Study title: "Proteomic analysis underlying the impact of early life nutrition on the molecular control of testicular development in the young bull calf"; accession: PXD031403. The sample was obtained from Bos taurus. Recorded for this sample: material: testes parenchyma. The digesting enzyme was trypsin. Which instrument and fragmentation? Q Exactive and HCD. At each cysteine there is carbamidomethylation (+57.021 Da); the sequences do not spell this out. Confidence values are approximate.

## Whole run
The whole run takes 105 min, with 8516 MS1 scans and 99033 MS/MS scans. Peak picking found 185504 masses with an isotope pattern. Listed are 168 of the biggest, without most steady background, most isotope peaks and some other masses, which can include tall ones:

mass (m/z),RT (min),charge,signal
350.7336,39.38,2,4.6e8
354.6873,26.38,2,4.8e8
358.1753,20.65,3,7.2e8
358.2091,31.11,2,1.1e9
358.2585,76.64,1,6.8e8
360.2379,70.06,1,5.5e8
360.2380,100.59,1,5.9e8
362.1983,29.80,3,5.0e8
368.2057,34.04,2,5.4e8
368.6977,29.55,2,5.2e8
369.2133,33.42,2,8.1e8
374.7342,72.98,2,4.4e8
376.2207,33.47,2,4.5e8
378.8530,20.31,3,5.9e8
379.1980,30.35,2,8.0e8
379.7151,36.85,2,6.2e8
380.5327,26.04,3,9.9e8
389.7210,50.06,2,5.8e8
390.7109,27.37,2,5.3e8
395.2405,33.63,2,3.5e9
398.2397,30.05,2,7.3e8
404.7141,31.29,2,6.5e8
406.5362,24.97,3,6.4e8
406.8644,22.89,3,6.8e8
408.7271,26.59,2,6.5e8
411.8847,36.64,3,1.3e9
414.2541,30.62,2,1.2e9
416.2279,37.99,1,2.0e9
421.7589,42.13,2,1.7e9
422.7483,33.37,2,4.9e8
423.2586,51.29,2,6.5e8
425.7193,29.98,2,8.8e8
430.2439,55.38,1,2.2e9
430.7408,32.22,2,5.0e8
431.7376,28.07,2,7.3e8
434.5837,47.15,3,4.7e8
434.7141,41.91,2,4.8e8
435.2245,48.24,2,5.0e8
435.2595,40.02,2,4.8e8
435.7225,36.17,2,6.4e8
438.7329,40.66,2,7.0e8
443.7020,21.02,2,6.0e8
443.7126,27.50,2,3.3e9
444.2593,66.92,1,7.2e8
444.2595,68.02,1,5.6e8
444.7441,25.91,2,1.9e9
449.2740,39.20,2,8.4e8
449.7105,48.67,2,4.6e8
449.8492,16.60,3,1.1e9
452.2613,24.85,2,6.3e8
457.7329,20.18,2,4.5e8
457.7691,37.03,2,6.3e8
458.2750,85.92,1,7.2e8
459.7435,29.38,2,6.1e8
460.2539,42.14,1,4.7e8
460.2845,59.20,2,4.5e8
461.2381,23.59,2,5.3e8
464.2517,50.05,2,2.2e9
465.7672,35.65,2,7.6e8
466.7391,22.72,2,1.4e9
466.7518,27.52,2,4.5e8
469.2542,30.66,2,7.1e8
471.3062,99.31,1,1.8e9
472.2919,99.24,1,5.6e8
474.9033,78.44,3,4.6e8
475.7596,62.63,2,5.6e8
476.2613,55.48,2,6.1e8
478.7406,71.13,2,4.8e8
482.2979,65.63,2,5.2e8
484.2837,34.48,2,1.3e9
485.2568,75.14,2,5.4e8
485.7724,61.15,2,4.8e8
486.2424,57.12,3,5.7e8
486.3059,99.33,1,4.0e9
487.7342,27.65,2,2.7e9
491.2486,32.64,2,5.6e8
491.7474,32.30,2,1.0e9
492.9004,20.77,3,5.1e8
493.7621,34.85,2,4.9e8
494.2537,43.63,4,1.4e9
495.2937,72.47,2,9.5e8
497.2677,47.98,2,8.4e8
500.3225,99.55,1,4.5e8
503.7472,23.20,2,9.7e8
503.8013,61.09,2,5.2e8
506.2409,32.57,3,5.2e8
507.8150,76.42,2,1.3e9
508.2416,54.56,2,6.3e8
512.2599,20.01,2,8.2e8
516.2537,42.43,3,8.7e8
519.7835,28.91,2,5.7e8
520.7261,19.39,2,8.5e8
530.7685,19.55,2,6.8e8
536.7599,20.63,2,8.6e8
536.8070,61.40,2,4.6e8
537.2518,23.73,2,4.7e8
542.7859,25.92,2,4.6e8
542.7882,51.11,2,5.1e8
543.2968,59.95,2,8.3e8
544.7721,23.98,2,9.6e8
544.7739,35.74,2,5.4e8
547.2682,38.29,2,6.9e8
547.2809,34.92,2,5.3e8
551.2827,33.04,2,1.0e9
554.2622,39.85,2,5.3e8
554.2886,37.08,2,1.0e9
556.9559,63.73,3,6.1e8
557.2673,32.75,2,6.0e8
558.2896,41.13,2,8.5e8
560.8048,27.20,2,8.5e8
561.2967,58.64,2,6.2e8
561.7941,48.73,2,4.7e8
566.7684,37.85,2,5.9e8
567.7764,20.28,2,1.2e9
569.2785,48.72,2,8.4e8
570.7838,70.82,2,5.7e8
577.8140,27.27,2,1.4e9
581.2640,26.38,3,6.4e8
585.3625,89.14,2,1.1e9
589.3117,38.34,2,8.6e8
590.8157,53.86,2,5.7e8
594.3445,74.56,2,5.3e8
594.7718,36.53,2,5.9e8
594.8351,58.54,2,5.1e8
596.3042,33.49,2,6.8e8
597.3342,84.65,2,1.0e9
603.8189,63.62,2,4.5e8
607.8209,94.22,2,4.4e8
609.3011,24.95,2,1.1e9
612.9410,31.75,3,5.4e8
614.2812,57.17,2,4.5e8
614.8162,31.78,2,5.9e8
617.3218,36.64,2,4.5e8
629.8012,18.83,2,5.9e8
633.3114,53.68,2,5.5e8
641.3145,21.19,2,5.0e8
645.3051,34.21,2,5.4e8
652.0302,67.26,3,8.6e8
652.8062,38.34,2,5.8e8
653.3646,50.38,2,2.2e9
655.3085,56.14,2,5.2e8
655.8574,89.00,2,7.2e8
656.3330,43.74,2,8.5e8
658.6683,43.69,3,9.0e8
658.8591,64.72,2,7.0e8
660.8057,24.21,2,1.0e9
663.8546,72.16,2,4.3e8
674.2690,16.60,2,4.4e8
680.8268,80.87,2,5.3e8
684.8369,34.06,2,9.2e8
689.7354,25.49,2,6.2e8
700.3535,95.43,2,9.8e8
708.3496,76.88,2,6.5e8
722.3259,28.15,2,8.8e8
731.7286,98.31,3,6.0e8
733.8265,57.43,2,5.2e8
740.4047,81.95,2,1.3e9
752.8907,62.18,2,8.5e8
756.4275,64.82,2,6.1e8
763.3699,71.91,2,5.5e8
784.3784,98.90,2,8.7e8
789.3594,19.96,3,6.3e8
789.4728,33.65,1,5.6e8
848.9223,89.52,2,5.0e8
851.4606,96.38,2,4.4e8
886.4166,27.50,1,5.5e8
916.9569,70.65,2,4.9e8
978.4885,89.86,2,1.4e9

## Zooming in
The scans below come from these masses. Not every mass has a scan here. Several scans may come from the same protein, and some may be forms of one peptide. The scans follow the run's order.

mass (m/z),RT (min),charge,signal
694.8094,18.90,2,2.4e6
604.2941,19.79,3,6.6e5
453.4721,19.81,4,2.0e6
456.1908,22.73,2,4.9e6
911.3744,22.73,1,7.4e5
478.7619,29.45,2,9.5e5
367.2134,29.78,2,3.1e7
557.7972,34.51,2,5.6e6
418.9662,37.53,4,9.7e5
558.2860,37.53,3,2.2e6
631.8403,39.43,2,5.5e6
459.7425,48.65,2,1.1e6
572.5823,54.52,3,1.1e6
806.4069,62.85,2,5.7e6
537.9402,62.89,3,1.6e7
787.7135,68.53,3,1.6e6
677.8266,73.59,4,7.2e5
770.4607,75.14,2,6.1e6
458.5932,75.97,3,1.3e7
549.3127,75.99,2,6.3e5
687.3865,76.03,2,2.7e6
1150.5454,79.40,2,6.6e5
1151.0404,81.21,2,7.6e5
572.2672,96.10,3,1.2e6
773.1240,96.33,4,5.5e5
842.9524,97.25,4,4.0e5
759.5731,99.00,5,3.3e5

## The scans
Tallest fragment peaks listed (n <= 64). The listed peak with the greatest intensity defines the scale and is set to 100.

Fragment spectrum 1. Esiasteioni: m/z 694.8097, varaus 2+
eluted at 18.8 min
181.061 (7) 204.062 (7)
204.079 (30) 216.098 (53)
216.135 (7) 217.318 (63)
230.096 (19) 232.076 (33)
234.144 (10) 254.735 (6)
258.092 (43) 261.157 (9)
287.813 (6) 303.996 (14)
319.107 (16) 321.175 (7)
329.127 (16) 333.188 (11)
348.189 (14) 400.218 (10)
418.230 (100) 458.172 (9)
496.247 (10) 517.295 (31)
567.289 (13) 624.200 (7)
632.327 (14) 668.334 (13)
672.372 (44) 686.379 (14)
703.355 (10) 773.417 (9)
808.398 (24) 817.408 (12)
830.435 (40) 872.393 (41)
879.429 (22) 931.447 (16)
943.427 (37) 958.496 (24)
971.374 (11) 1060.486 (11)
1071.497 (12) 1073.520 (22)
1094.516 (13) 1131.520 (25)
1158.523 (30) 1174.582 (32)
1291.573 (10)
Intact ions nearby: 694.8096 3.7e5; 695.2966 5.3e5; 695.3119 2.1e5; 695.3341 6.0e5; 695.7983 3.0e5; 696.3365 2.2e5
Rank 1: PCAENNADVPSSK - firm, 99%
From: Cell growth-regulating nucleolar protein (LYAR, A0AAA9RX06)
What each peak is: [(418.230, "y4"), (258.092, "b2"), (517.295, "y5"), (1131.520, "y11"), (230.096, "a2"), (931.447, "y9"), (329.127, "b3"), (632.327, "y6"), (817.408, "y8"), (971.374, "b9"), (1060.486, "y10"), (1291.573, "y12"), (703.355, "y7"), (400.218, "y4-H2O"), (234.144, "y2"), (458.172, "b4"), (321.175, "y3"), (216.135, "y2-H2O")]

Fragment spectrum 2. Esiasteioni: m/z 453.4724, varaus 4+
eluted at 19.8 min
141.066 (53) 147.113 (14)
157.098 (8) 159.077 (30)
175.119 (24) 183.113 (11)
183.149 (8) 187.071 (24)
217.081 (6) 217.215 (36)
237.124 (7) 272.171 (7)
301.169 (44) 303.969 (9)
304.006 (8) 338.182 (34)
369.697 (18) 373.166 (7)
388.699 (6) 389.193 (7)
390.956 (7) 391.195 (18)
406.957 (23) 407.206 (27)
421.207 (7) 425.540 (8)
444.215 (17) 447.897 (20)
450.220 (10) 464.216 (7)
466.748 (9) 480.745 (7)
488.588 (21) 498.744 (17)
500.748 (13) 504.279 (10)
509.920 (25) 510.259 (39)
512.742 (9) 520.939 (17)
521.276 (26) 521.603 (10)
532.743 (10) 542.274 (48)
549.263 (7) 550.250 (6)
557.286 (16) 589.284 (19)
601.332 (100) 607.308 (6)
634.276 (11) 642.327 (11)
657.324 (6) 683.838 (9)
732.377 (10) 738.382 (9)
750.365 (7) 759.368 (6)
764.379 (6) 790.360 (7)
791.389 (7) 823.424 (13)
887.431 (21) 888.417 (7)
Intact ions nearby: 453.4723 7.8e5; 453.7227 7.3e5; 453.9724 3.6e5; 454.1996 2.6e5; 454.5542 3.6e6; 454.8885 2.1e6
Rank 1: ADPPM[Oxidation]AHVTHHPISER - firm, 99%
From: BOLA-NC1 protein (BOLA-NC1, Q2TBT0)
What each peak is: [(601.332, "y5"), (542.274, "y14^3"), (301.169, "y5^2"), (510.259, "y13^3 13C"), (338.182, "internal HVT"), (159.077, "a2"), (407.206, "y14^4 13C"), (509.920, "y13^3"), (187.071, "b2"), (175.119, "y1"), (406.957, "y14^4"), (391.195, "y3"), (369.697, "y6^2"), (642.327, "y11^2"), (732.377, "y13-CH4SO^2"), (504.279, "y4"), (738.382, "y6"), (464.216, "b5-CH4SO"), (764.379, "y13^2")]

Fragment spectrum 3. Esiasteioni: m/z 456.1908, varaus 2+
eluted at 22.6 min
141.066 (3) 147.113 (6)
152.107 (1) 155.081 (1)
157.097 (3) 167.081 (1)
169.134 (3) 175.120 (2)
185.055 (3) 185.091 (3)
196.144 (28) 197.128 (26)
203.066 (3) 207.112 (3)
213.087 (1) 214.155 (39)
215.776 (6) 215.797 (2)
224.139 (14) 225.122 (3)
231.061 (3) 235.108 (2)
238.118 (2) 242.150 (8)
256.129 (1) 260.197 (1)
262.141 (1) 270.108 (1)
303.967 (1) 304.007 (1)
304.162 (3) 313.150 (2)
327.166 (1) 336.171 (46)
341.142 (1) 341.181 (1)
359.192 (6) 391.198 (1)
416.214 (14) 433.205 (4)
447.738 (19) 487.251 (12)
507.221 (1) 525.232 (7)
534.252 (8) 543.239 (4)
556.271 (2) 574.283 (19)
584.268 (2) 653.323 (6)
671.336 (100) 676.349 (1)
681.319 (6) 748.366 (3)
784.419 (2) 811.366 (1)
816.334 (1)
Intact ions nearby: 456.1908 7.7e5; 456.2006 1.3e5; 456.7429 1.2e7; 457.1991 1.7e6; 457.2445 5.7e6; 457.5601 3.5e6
Rank 1: DDFTEER - good, 90%
From: Succinate dehydrogenase [ubiquinone] iron-sulfur subunit, mitochondrial (SDHB, Q3T189)
What each peak is: [(534.252, "y4"), (681.319, "y5"), (433.205, "y3"), (304.162, "y2"), (203.066, "a2"), (231.061, "b2"), (175.120, "y1")]
Probable co-eluting peptide: QLPSAGPDK, 2+, precursor 456.74. Ions: y1 147.113, b2 242.150, y2 262.141, y3 359.192, y4 416.214, y5 487.251, y6 574.283, y7 671.336, y8 784.419

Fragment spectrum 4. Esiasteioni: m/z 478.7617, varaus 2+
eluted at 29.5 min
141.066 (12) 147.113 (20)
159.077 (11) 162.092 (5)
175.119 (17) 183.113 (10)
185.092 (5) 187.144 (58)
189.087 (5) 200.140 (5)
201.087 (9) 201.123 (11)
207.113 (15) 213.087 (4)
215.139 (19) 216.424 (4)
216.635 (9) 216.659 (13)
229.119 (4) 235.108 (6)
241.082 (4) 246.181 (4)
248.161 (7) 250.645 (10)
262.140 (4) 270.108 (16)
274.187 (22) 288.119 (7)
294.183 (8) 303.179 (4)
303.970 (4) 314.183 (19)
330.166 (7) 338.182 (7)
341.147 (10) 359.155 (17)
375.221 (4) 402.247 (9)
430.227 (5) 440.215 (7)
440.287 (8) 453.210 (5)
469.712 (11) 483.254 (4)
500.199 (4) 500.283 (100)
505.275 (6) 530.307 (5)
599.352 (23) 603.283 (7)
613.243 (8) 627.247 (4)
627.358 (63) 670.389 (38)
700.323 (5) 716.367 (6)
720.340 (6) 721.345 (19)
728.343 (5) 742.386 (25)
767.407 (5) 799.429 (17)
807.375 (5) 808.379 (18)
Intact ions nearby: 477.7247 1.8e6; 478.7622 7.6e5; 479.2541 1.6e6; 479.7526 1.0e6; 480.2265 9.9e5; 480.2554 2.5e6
Rank 1: TLDPQGAVR - firm, 99%
From: Fc gamma binding protein (FCGBP, A0AAA9SGY6)
What each peak is: [(627.358, "y6"), (187.144, "a2"), (742.386, "y7"), (274.187, "y2"), (215.139, "b2"), (314.183, "y6^2"), (175.119, "y1"), (341.147, "internal DPQ"), (402.247, "y4"), (330.166, "b3"), (530.307, "y5")]

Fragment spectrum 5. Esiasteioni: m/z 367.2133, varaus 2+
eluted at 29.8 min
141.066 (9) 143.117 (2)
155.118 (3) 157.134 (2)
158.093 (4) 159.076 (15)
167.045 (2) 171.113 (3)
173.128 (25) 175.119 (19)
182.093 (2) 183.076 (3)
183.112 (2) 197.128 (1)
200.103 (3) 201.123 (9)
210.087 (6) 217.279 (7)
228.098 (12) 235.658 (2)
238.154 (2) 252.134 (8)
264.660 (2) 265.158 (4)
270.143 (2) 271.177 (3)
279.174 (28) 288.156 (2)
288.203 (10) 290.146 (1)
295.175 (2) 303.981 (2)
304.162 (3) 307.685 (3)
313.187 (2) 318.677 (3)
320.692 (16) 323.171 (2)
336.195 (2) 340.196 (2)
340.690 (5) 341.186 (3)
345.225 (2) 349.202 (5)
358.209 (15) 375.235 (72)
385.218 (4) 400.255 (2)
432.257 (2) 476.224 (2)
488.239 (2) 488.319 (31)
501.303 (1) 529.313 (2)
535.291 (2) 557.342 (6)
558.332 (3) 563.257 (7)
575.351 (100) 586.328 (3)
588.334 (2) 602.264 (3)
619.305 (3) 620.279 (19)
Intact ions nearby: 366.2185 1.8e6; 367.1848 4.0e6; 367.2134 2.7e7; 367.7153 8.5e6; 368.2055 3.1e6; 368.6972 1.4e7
Rank 1: unidentified

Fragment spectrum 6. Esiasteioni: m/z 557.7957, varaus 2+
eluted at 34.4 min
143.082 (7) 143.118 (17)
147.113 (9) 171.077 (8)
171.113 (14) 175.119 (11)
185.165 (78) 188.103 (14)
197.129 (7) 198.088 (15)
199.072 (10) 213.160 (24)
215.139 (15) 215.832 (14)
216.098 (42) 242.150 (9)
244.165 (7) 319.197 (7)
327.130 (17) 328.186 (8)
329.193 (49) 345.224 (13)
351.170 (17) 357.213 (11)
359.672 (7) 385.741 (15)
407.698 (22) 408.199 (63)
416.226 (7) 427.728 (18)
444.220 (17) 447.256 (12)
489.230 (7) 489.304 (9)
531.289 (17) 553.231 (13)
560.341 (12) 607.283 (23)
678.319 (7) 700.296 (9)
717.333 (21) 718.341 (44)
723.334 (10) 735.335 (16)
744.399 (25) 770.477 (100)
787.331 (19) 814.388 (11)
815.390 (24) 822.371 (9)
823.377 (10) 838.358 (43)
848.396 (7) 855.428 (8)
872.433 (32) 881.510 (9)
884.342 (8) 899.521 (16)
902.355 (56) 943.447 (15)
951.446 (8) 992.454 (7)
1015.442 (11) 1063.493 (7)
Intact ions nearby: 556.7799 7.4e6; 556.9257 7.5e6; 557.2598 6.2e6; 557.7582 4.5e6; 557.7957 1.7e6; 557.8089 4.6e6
Rank 1: LEQGGVADGLR - good, 90%
From: Spliceosome associated factor 1, recruiter of U4/U6.U5 tri-snRNP (SART1, F1MZ21)
What each peak is: [(744.399, "y8"), (427.728, "y9-H2O^2"), (531.289, "y5"), (215.139, "a2"), (345.224, "y3"), (175.119, "y1"), (855.428, "y9-NH3")]
Probable co-eluting peptide: NTEPLIQTAK, 2+, precursor 557.81. Ions: y1 147.113, b2 216.098, y3 319.197, y4 447.256, y5 560.341, y7 770.477, y8 899.521

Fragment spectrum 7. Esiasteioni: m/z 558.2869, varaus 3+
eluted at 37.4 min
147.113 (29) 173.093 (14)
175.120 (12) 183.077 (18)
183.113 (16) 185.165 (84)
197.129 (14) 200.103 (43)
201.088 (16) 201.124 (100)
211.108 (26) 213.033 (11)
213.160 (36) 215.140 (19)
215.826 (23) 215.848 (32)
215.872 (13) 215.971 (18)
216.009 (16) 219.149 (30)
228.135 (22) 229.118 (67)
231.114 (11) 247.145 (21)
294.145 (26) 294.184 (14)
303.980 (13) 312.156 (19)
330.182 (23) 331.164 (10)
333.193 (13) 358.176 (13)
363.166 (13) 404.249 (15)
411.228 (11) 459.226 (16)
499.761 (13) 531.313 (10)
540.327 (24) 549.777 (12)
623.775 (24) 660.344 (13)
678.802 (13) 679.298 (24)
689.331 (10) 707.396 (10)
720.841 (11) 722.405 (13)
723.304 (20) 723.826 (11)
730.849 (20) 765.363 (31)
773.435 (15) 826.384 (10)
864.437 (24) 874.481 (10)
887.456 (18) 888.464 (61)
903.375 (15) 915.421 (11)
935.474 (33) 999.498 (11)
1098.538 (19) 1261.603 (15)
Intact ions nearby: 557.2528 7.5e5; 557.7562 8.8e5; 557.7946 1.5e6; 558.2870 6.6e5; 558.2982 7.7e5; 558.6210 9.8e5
Rank 1: VLAQYYAVTNEHHK - firm, 99%
From: Cell growth-regulating nucleolar protein (LYAR, A0AAA9RX06)
What each peak is: [(185.165, "a2"), (213.160, "b2"), (935.474, "y8"), (765.363, "y6"), (147.113, "y1"), (864.437, "y7"), (730.849, "y12^2"), (1098.538, "y9"), (459.226, "y8-H2O^2"), (1261.603, "y10"), (363.166, "internal AQY"), (549.777, "y9^2")]

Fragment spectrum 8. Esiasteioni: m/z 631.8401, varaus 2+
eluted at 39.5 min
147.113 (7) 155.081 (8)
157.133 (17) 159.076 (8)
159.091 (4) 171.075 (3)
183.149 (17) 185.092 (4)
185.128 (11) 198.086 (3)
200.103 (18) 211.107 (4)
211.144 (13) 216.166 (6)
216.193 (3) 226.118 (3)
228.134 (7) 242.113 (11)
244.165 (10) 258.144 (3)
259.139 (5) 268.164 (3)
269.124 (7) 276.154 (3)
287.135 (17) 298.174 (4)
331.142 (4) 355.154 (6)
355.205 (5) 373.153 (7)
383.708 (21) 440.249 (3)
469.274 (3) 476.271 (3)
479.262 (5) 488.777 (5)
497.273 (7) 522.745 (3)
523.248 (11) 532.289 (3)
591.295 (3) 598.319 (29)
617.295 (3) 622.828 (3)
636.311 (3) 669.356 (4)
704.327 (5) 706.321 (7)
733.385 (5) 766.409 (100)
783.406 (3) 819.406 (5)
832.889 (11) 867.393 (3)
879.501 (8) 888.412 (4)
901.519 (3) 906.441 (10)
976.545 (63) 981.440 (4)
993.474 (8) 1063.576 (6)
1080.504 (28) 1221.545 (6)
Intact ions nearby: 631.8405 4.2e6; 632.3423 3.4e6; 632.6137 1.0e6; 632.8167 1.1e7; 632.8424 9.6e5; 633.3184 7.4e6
Rank 1: GAASPLPAPQEPK - firm, 99%
From: Protein disulfide-isomerase TMX3 (TMX3, A0AAF6DLF6)
What each peak is: [(766.409, "y7"), (976.545, "y9"), (598.319, "y5"), (383.708, "y7^2"), (200.103, "b3"), (183.149, "internal PL-CO"), (287.135, "b4"), (211.144, "internal PL"), (523.248, "internal PAPQE"), (244.165, "y2"), (159.076, "internal AS"), (879.501, "y8"), (147.113, "y1"), (497.273, "b6"), (269.124, "b4-H2O"), (1063.576, "y10"), (479.262, "b6-H2O"), (488.777, "y9^2"), (259.139, "a4"), (185.092, "internal SP"), (669.356, "y6"), (298.174, "internal SPL"), (226.118, "internal PQ"), (532.289, "y10^2"), (622.828, "precursor-H2O^2"), (440.249, "y8^2"), (469.274, "a6")]
Probable co-eluting peptide: QASEQNWANYSAEQNR, 3+, precursor 632.61. Ions: y5 617.295, y6 704.327, y7 867.393, y8 981.440

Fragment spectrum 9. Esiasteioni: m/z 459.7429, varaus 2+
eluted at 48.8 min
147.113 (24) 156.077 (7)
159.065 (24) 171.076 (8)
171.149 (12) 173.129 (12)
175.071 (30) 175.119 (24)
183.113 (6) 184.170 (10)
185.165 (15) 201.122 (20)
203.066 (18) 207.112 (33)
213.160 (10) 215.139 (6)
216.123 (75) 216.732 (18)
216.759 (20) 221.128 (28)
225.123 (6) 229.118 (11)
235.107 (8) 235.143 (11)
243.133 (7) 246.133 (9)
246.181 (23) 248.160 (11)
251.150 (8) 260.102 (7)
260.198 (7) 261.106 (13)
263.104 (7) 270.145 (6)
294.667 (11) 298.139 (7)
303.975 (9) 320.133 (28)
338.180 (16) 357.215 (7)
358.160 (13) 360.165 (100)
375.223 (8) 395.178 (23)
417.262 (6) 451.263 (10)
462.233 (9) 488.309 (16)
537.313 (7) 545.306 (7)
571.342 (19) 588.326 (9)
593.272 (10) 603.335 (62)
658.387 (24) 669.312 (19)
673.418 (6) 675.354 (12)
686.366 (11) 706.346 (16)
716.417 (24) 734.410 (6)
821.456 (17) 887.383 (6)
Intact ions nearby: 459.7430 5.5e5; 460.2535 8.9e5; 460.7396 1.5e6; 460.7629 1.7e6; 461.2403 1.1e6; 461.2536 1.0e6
Rank 1: DSLDIEVK - firm, 99%
From: Endophilin-A2 (SH3GL1, Q2KJA1)
What each peak is: [(603.335, "y5"), (175.071, "a2"), (147.113, "y1"), (716.417, "y6"), (246.181, "y2"), (203.066, "b2"), (488.309, "y4"), (358.160, "internal DIE"), (375.223, "y3"), (298.139, "b3-H2O"), (357.215, "y3-H2O")]

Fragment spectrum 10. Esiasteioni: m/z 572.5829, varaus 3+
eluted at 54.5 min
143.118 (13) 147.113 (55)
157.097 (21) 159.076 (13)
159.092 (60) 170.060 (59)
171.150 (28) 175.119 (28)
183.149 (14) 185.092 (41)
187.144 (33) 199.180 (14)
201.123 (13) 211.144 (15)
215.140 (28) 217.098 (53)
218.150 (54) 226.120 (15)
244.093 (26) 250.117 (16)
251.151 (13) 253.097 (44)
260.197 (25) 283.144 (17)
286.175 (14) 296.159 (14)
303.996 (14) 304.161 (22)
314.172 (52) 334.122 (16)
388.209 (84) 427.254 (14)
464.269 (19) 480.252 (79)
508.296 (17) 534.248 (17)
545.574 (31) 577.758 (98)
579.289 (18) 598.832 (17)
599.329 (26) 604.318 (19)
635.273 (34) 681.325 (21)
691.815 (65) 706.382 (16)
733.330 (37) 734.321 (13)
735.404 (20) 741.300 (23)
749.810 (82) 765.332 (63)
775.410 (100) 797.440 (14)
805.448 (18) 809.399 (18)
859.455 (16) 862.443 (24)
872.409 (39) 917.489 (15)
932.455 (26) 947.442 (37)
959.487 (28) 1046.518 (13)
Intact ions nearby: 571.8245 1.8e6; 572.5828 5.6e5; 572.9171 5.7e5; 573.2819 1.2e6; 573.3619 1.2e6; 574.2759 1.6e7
Relative to scan 3, the neutral mass is about 804.36 Da heavier. The peaks in common include that scan's y1, y2, y4 and y5.
Rank 1: WM[Oxidation]IDSRDDFTEER - firm, 99%
From: Succinate dehydrogenase [ubiquinone] iron-sulfur subunit, mitochondrial (SDHB, Q3T189)
What each peak is: [(577.758, "y9^2"), (691.815, "y11^2"), (765.332, "y12^2"), (159.092, "immonium W"), (733.330, "y12-CH4SO^2"), (635.273, "y10^2"), (175.119, "y1"), (304.161, "y2"), (681.325, "y5"), (534.248, "y4"), (334.122, "b2")]

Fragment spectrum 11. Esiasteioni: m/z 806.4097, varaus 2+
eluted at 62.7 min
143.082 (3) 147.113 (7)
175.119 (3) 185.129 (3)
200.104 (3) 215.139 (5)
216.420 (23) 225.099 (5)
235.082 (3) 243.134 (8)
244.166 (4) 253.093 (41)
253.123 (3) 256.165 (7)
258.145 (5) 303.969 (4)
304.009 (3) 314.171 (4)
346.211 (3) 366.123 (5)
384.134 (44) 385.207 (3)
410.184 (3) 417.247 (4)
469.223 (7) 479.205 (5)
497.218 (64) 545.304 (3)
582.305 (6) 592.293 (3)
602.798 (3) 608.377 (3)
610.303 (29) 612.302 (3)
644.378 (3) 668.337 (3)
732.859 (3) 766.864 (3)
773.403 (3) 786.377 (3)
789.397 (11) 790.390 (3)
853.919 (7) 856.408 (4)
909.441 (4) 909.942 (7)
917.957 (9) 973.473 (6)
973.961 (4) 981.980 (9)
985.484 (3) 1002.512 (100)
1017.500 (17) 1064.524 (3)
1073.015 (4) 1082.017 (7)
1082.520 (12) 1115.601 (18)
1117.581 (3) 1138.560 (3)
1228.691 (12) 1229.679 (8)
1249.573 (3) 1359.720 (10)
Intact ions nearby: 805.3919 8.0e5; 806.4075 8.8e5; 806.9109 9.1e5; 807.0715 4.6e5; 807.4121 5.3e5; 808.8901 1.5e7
Rank 1: DHMLIPVSNSELEK - good, 90%
From: N(G),N(G)-dimethylarginine dimethylaminohydrolase 1 (DDAH1, P56965)
What each peak is: [(1002.512, "y9"), (497.218, "b4"), (384.134, "b3"), (253.093, "b2"), (610.303, "b5"), (1115.601, "y10"), (1228.691, "y11"), (1359.720, "y12"), (243.134, "internal EL"), (147.113, "y1"), (469.223, "a4"), (582.305, "a5"), (479.205, "b4-H2O"), (366.123, "b3-H2O"), (258.145, "y2-H2O"), (225.099, "a2"), (215.139, "internal EL-CO"), (592.293, "b5-H2O"), (235.082, "b2-H2O"), (985.484, "y9-NH3")]

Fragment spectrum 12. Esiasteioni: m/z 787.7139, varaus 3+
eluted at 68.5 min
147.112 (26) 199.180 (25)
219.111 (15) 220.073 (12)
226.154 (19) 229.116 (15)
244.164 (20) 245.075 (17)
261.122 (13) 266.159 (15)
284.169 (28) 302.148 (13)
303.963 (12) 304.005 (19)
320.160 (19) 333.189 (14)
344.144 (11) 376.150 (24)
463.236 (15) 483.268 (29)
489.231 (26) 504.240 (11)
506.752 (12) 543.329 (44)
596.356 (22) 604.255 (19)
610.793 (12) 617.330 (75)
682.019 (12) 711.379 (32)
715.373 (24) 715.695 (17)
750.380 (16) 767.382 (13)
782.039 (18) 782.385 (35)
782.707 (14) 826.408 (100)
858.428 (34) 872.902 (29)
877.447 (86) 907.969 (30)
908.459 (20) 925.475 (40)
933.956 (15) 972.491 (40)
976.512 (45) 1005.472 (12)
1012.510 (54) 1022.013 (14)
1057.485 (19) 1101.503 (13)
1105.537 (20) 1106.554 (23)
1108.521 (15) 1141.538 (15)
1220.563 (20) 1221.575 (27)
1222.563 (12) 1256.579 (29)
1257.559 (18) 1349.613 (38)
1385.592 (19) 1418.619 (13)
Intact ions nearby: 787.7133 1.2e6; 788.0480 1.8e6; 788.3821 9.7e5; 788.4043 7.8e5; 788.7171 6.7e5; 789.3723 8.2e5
Rank 1: KPDYLPYVEDESVDDLAQHK - firm, 99%
From: Spliceosome associated factor 1, recruiter of U4/U6.U5 tri-snRNP (SART1, F1MZ21)
What each peak is: [(826.408, "y7"), (877.447, "b7"), (617.330, "b5"), (1012.510, "y9"), (976.512, "b8"), (925.475, "y8"), (1349.613, "b11"), (711.379, "y6"), (872.902, "y15^2"), (1256.579, "y11"), (483.268, "y4"), (284.169, "y2"), (1221.575, "b10 13C"), (147.112, "y1"), (489.231, "internal PDYL"), (376.150, "internal PDY"), (596.356, "y5"), (908.459, "y8-NH3"), (1105.537, "b9"), (1220.563, "b10"), (226.154, "b2"), (604.255, "internal PYVED"), (1385.592, "y12"), (782.039, "precursor-NH3^3"), (245.075, "internal ED"), (1108.521, "y19-NH3^2"), (463.236, "y8^2"), (266.159, "y2-H2O"), (229.116, "internal VE"), (1141.538, "y10"), (261.122, "internal PY"), (506.752, "y9^2"), (610.793, "b10^2"), (344.144, "internal VED"), (504.240, "b4")]

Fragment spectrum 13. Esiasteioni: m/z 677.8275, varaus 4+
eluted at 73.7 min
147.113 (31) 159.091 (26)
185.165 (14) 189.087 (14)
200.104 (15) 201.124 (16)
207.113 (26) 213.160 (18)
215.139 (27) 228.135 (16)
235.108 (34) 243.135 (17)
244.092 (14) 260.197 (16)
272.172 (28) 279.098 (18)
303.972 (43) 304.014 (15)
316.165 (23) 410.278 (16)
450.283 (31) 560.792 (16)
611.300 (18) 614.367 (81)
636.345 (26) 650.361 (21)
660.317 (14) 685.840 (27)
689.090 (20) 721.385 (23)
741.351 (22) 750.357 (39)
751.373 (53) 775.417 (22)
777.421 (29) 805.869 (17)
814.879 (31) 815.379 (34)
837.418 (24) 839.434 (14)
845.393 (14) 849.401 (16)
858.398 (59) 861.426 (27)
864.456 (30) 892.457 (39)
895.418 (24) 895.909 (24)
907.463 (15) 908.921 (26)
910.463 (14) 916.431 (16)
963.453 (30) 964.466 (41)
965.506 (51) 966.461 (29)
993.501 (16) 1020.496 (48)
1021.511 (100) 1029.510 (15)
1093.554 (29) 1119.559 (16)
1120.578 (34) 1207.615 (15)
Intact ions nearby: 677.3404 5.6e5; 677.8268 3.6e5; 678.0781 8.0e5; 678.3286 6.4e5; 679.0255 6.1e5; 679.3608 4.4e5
Rank 1: KPALGFYDTSEENYQTLDADFRK - firm, 99%
From: Cell division cycle 5-like protein (CDC5L, Q2KJC1)
What each peak is: [(614.367, "b6"), (858.398, "y14^2"), (751.373, "y6"), (965.506, "y8"), (750.357, "y12^2"), (892.457, "b8"), (815.379, "y13^2 13C"), (147.113, "y1"), (450.283, "y3"), (814.879, "y13^2"), (864.456, "y7"), (777.421, "b7"), (1093.554, "y9"), (685.840, "y11^2"), (908.921, "y15^2"), (636.345, "y5"), (741.351, "y12-H2O^2"), (805.869, "y13-H2O^2"), (410.278, "b4"), (849.401, "y14-H2O^2"), (993.501, "b9")]

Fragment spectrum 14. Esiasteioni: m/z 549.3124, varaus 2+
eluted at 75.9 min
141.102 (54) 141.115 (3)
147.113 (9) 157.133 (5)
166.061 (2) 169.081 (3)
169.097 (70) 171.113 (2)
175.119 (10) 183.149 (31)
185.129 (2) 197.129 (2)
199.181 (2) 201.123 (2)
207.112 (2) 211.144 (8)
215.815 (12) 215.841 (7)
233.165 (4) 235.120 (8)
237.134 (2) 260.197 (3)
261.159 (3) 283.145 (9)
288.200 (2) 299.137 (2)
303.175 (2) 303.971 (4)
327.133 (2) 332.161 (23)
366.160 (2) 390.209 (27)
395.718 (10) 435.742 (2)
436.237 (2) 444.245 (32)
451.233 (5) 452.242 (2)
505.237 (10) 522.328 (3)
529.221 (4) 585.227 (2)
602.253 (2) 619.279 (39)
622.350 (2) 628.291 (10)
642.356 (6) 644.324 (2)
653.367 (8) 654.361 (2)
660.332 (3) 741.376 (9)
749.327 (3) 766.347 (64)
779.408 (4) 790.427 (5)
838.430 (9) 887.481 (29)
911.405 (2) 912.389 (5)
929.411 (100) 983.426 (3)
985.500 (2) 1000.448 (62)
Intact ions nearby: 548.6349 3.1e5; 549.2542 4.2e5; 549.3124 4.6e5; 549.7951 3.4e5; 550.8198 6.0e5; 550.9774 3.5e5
Rank 1: PLPHMYVIK - firm, 99%
From: Succinate dehydrogenase [ubiquinone] iron-sulfur subunit, mitochondrial (SDHB, Q3T189)
What each peak is: [(444.245, "y7^2"), (183.149, "a2"), (887.481, "y7"), (395.718, "y6^2"), (838.430, "b7"), (147.113, "y1"), (211.144, "b2"), (653.367, "y5"), (790.427, "y6"), (260.197, "y2"), (522.328, "y4")]

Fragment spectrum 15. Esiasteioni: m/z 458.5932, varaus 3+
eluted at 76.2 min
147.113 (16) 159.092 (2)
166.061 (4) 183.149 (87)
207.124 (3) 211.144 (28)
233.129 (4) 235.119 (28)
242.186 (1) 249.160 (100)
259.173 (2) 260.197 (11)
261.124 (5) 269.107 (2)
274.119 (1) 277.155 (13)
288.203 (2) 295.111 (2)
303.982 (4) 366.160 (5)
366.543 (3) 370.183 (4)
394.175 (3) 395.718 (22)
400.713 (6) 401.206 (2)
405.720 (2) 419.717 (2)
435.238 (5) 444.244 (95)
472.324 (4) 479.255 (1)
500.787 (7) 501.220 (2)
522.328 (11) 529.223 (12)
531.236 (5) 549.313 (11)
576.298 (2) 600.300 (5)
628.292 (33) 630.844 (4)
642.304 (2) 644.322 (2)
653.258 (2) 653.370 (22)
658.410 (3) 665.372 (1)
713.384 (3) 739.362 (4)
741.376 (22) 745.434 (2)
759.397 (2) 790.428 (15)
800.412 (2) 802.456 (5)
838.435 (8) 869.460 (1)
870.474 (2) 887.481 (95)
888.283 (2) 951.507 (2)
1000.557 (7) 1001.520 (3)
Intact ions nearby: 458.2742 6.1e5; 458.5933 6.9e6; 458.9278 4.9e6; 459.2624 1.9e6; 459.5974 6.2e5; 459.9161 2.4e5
Compared with scan 14, the neutral mass is about 276.15 Da heavier. The two peak together, so the shorter may have broken off the longer in the ion source. Shared peaks include scan 14's y1, y2, y4, y5, y6, y6^2, y7 and y7^2.
Rank 1: IYPLPHMYVIK - firm, 99%
From: Succinate dehydrogenase [ubiquinone] iron-sulfur subunit, mitochondrial (SDHB, Q3T189)
What each peak is: [(249.160, "a2"), (444.244, "y7^2"), (887.481, "y7"), (183.149, "internal PL-CO"), (628.292, "internal PHMYV"), (211.144, "internal PL"), (235.119, "internal PH"), (653.370, "y5"), (395.718, "y6^2"), (741.376, "internal PHMYVI"), (147.113, "y1"), (790.428, "y6"), (277.155, "b2"), (529.223, "internal PHMY"), (549.313, "y9^2"), (260.197, "y2"), (522.328, "y4"), (500.787, "y8^2"), (1000.557, "y8"), (261.124, "internal YP"), (366.160, "internal PHM"), (531.236, "internal HMYV"), (739.362, "internal PLPHMY"), (233.129, "internal YP-CO"), (630.844, "y10^2"), (366.543, "y9^3"), (207.124, "internal PH-CO"), (269.107, "internal HM"), (295.111, "internal MY"), (576.298, "internal PLPHM"), (242.186, "y2-H2O")]

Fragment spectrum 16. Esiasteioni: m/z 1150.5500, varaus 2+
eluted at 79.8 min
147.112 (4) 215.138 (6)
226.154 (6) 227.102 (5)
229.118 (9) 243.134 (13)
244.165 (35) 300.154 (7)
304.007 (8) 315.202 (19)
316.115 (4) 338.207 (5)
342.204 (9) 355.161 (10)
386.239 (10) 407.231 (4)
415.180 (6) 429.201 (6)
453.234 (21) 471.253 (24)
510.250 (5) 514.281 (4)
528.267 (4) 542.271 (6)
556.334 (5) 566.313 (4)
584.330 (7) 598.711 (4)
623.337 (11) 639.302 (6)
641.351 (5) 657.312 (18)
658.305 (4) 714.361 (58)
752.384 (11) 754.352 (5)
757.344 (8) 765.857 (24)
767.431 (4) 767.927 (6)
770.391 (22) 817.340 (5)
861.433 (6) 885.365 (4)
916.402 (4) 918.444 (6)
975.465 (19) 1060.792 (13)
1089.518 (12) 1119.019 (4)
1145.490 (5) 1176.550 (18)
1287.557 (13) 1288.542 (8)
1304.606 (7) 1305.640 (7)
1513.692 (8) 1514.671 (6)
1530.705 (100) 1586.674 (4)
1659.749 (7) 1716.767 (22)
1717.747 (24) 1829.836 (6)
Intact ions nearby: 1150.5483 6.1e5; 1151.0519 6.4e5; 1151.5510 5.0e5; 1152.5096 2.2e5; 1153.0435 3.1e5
Rank 1: ELLDLGEPEQSNGGFPCAAAPK - firm, 99%
From: Endophilin-A2 (SH3GL1, Q2KJA1)
What each peak is: [(1530.705, "y15"), (714.361, "y7"), (244.165, "y2"), (471.253, "b4"), (765.857, "y15^2"), (1716.767, "y17"), (770.391, "b7"), (453.234, "b4-H2O"), (315.202, "y3"), (975.465, "y10"), (1176.550, "y12"), (243.134, "b2"), (1089.518, "y11"), (623.337, "b6-H2O"), (752.384, "b7-H2O"), (386.239, "y4"), (355.161, "internal PEQ"), (229.118, "internal LD"), (342.204, "internal LLD"), (757.344, "y15-NH3^2"), (1513.692, "y15-NH3"), (1659.749, "y16"), (300.154, "internal LGE"), (584.330, "b5"), (1304.606, "y13"), (226.154, "y2-H2O"), (861.433, "y8"), (1829.836, "y18"), (415.180, "internal DLGE"), (918.444, "y9"), (215.138, "a2"), (641.351, "b6"), (338.207, "b3-H2O"), (556.334, "a5"), (227.102, "internal EP"), (566.313, "b5-H2O"), (147.112, "y1")]

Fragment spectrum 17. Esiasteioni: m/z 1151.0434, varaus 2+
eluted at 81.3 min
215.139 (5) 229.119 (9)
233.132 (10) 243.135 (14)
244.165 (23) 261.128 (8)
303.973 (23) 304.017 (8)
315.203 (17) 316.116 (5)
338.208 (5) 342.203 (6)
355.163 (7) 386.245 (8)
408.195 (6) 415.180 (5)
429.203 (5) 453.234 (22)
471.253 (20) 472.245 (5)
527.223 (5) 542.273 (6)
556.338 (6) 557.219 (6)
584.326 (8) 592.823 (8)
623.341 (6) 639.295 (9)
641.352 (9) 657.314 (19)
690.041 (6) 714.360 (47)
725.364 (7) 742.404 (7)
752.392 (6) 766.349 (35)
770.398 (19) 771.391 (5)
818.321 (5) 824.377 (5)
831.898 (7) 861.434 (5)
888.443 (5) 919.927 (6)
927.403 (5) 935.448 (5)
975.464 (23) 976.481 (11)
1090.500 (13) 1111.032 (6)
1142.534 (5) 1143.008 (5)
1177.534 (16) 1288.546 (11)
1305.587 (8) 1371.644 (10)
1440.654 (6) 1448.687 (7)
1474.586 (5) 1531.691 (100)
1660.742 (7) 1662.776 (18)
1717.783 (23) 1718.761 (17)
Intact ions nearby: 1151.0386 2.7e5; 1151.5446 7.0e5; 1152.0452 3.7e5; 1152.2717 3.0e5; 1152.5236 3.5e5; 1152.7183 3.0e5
Against scan 16, this peptide measures about 0.99 Da heavier. Recurring here: scan 16's b6, b7, y2, y3, y4, y7, y8 and y10. Moved by the same mass, divided by the ion's charge: that scan's y11 to 1090.500, y12 to 1177.534, y13 to 1305.587, y15 to 1531.691, y15^2 to 766.349.
Rank 1: ELLDLGEPEQSN[Deamidated]GGFPCAAAPK - firm, 99%
From: Endophilin-A2 (SH3GL1, Q2KJA1)
What each peak is: [(1531.691, "y15"), (714.360, "y7"), (766.349, "y15^2"), (244.165, "y2"), (975.464, "y10"), (453.234, "b4-H2O"), (471.253, "b4"), (770.398, "b7"), (315.203, "y3"), (1177.534, "y12"), (243.135, "b2"), (1090.500, "y11"), (1288.546, "y13-NH3"), (641.352, "b6"), (229.119, "internal LD"), (584.326, "b5"), (1305.587, "y13"), (386.245, "y4"), (742.404, "a7"), (355.163, "internal PEQ"), (1660.742, "y16"), (623.341, "b6-H2O"), (342.203, "internal LLD"), (1440.654, "b14"), (752.392, "b7-H2O"), (557.219, "internal PEQSN[Deamidated]"), (556.338, "a5"), (338.208, "b3-H2O"), (215.139, "a2"), (861.434, "y8"), (1142.534, "precursor-NH3^2")]

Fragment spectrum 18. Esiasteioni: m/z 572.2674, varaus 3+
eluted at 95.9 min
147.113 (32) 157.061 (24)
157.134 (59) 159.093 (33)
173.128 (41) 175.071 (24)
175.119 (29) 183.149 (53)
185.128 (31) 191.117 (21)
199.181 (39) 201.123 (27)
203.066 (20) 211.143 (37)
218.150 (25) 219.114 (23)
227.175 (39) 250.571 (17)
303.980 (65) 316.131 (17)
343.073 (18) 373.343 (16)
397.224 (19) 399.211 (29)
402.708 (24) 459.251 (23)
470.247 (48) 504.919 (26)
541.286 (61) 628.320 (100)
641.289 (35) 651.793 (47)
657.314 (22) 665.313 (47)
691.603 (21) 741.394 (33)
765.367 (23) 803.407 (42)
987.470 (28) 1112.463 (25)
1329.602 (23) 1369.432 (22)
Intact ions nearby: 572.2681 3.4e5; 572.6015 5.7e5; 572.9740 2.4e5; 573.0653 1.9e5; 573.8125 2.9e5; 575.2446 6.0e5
Rank 1: SDPLWEDMLSAASHR - firm, 99%
From: Protein FAM234A (FAM234A, Q2HJE5)
What each peak is: [(628.320, "y6"), (541.286, "y5"), (470.247, "y4"), (651.793, "y11^2"), (641.289, "internal PLWED"), (159.093, "immonium W"), (741.394, "y7"), (399.211, "y3"), (175.119, "y1"), (987.470, "y9"), (175.071, "a2"), (203.066, "b2"), (397.224, "internal PLW")]

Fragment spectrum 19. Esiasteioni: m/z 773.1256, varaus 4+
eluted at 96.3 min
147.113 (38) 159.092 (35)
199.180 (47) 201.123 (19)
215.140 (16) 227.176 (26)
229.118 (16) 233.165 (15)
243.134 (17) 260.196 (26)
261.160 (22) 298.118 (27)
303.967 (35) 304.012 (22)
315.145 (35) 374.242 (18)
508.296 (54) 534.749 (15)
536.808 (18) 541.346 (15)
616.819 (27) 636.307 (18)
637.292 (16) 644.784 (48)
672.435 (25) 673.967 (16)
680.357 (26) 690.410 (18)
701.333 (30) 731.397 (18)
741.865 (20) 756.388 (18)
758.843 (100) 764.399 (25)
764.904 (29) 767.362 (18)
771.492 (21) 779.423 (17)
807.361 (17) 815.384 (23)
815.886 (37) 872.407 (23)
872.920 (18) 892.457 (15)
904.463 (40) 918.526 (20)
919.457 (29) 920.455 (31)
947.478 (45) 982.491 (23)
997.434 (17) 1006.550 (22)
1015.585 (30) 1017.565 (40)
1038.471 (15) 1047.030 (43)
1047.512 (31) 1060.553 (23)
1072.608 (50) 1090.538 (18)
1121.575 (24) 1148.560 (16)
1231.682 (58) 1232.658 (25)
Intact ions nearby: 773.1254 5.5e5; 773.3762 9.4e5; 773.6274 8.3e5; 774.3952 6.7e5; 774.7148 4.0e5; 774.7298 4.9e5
Rank 1: TGDKPHMQTYEIDLNNCGPM[Oxidation]VLDALIK - firm, 99%
From: Succinate dehydrogenase [ubiquinone] iron-sulfur subunit, mitochondrial (SDHB, Q3T189)
What each peak is: [(758.843, "b13^2"), (508.296, "y9^2"), (1072.608, "y10"), (644.784, "b11^2"), (147.113, "y1"), (815.886, "b14^2 13C"), (1047.512, "y18^2"), (1015.585, "y9"), (701.333, "b12^2"), (616.819, "y11^2"), (260.196, "y2"), (1232.658, "y11"), (672.435, "y6"), (815.384, "b14^2"), (872.407, "b15^2"), (771.492, "y7"), (918.526, "y8"), (536.808, "y10^2"), (636.307, "b6"), (767.362, "b7"), (892.457, "y16-H2O^2")]

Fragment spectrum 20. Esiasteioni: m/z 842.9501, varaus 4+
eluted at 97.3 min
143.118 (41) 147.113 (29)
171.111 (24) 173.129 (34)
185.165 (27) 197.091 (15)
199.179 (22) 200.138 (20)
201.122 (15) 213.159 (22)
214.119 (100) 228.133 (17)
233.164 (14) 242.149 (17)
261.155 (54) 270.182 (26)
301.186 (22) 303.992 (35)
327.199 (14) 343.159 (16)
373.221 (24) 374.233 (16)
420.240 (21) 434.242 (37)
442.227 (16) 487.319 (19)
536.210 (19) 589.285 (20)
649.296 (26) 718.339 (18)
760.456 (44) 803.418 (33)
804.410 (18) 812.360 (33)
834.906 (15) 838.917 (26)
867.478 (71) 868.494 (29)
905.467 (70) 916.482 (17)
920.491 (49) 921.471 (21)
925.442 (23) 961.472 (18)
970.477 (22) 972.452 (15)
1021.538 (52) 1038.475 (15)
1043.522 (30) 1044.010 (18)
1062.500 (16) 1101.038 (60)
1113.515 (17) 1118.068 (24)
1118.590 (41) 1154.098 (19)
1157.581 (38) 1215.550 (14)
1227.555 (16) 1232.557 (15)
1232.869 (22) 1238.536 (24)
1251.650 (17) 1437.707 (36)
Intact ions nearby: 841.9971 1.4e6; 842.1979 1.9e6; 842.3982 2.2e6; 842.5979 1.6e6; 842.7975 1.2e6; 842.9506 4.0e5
Rank 1: LKDHM[Oxidation]LIPVSNSELEKVDGLLTCSSVLINK - good, 90%
From: N(G),N(G)-dimethylarginine dimethylaminohydrolase 1 (DDAH1, P56965)
What each peak is: [(867.478, "b7"), (261.155, "y2"), (1021.538, "y9"), (920.491, "y8"), (760.456, "y7"), (434.242, "b7^2"), (147.113, "y1"), (1118.068, "b20^2"), (487.319, "y4"), (1251.650, "y23^2"), (374.233, "y3")]

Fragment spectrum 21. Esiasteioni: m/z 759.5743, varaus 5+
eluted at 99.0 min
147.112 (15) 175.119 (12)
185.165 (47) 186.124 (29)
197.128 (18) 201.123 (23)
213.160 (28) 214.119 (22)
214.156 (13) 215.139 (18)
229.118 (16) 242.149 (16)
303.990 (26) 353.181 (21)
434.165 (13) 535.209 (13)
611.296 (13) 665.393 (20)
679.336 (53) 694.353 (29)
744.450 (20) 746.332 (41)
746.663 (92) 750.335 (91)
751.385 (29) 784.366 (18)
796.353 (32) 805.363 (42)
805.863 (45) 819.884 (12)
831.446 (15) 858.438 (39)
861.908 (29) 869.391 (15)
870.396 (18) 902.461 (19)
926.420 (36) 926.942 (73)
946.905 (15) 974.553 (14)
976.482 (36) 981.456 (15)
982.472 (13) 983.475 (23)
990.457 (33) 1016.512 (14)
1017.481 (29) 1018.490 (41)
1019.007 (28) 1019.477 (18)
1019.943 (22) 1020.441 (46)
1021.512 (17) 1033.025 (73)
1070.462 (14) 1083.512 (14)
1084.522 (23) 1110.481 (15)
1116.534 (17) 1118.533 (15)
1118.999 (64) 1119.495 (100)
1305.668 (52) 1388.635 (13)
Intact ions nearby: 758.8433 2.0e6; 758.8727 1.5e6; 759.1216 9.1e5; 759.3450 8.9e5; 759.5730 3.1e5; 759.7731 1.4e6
Rank 1: EVAETSM[Oxidation]HHLLETDIEQVSQLSALVDAQLDYHR - good, 90%
From: Endophilin-A2 (SH3GL1, Q2KJA1)
What each peak is: [(805.863, "b14^2 13C"), (805.363, "b14^2"), (858.438, "y15^2"), (926.420, "b16^2"), (990.457, "b17^2"), (796.353, "b14-H2O^2"), (694.353, "y12^2"), (861.908, "b15^2"), (1017.481, "y8"), (201.123, "a2"), (902.461, "y7"), (1116.534, "y9"), (229.118, "b2"), (981.456, "b17-H2O^2"), (1083.512, "b19^2"), (175.119, "y1")]

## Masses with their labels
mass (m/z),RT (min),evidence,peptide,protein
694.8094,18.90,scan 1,PCAENNADVPSSK,LYAR
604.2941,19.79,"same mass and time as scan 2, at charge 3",ADPPM[Oxidation]AHVTHHPISER,BOLA-NC1
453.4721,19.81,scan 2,ADPPM[Oxidation]AHVTHHPISER,BOLA-NC1
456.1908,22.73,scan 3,DDFTEER,SDHB
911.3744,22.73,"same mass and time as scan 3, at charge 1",DDFTEER,SDHB
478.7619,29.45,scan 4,TLDPQGAVR,FCGBP
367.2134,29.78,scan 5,no label,-
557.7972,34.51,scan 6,LEQGGVADGLR,SART1
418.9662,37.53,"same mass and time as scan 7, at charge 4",VLAQYYAVTNEHHK,LYAR
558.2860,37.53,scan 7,VLAQYYAVTNEHHK,LYAR
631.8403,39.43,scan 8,GAASPLPAPQEPK,TMX3
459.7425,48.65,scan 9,DSLDIEVK,SH3GL1
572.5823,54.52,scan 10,WM[Oxidation]IDSRDDFTEER,SDHB
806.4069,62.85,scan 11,DHMLIPVSNSELEK,DDAH1
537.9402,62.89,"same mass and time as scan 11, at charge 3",DHMLIPVSNSELEK,DDAH1
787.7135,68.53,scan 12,KPDYLPYVEDESVDDLAQHK,SART1
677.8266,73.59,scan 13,KPALGFYDTSEENYQTLDADFRK,CDC5L
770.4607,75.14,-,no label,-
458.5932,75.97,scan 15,IYPLPHMYVIK,SDHB
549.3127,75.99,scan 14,PLPHMYVIK,SDHB
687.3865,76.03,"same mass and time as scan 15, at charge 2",IYPLPHMYVIK,SDHB
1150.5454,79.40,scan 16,ELLDLGEPEQSNGGFPCAAAPK,SH3GL1
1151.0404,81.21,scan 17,ELLDLGEPEQSN[Deamidated]GGFPCAAAPK,SH3GL1
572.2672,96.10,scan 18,SDPLWEDMLSAASHR,FAM234A
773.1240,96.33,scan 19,TGDKPHMQTYEIDLNNCGPM[Oxidation]VLDALIK,SDHB
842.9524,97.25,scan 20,LKDHM[Oxidation]LIPVSNSELEKVDGLLTCSSVLINK,DDAH1
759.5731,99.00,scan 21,EVAETSM[Oxidation]HHLLETDIEQVSQLSALVDAQLDYHR,SH3GL1

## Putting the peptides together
- Scans 1 and 7: 2 peptides of Cell growth-regulating nucleolar protein (LYAR, A0AAA9RX06). These scans cover residues 161-173 and 339-352 of its 387 residues.
- Scans 3, 10, 14, 15 and 19: 5 peptides of Succinate dehydrogenase [ubiquinone] iron-sulfur subunit, mitochondrial (SDHB, Q3T189). These scans cover residues 52-78, 127-137 and 218-230 of its 280 residues.
- Scans 6 and 12: 2 peptides of Spliceosome associated factor 1, recruiter of U4/U6.U5 tri-snRNP (SART1, F1MZ21). These scans cover residues 310-329 and 351-361 of its 802 residues.
- Scans 9, 16, 17 and 21: 3 peptides of Endophilin-A2 (SH3GL1, Q2KJA1). These scans cover residues 129-136, 195-227 and 261-282 of its 368 residues.
- Scans 11 and 20: 2 peptides of N(G),N(G)-dimethylarginine dimethylaminohydrolase 1 (DDAH1, P56965). These scans cover residues 252-281 of its 285 residues.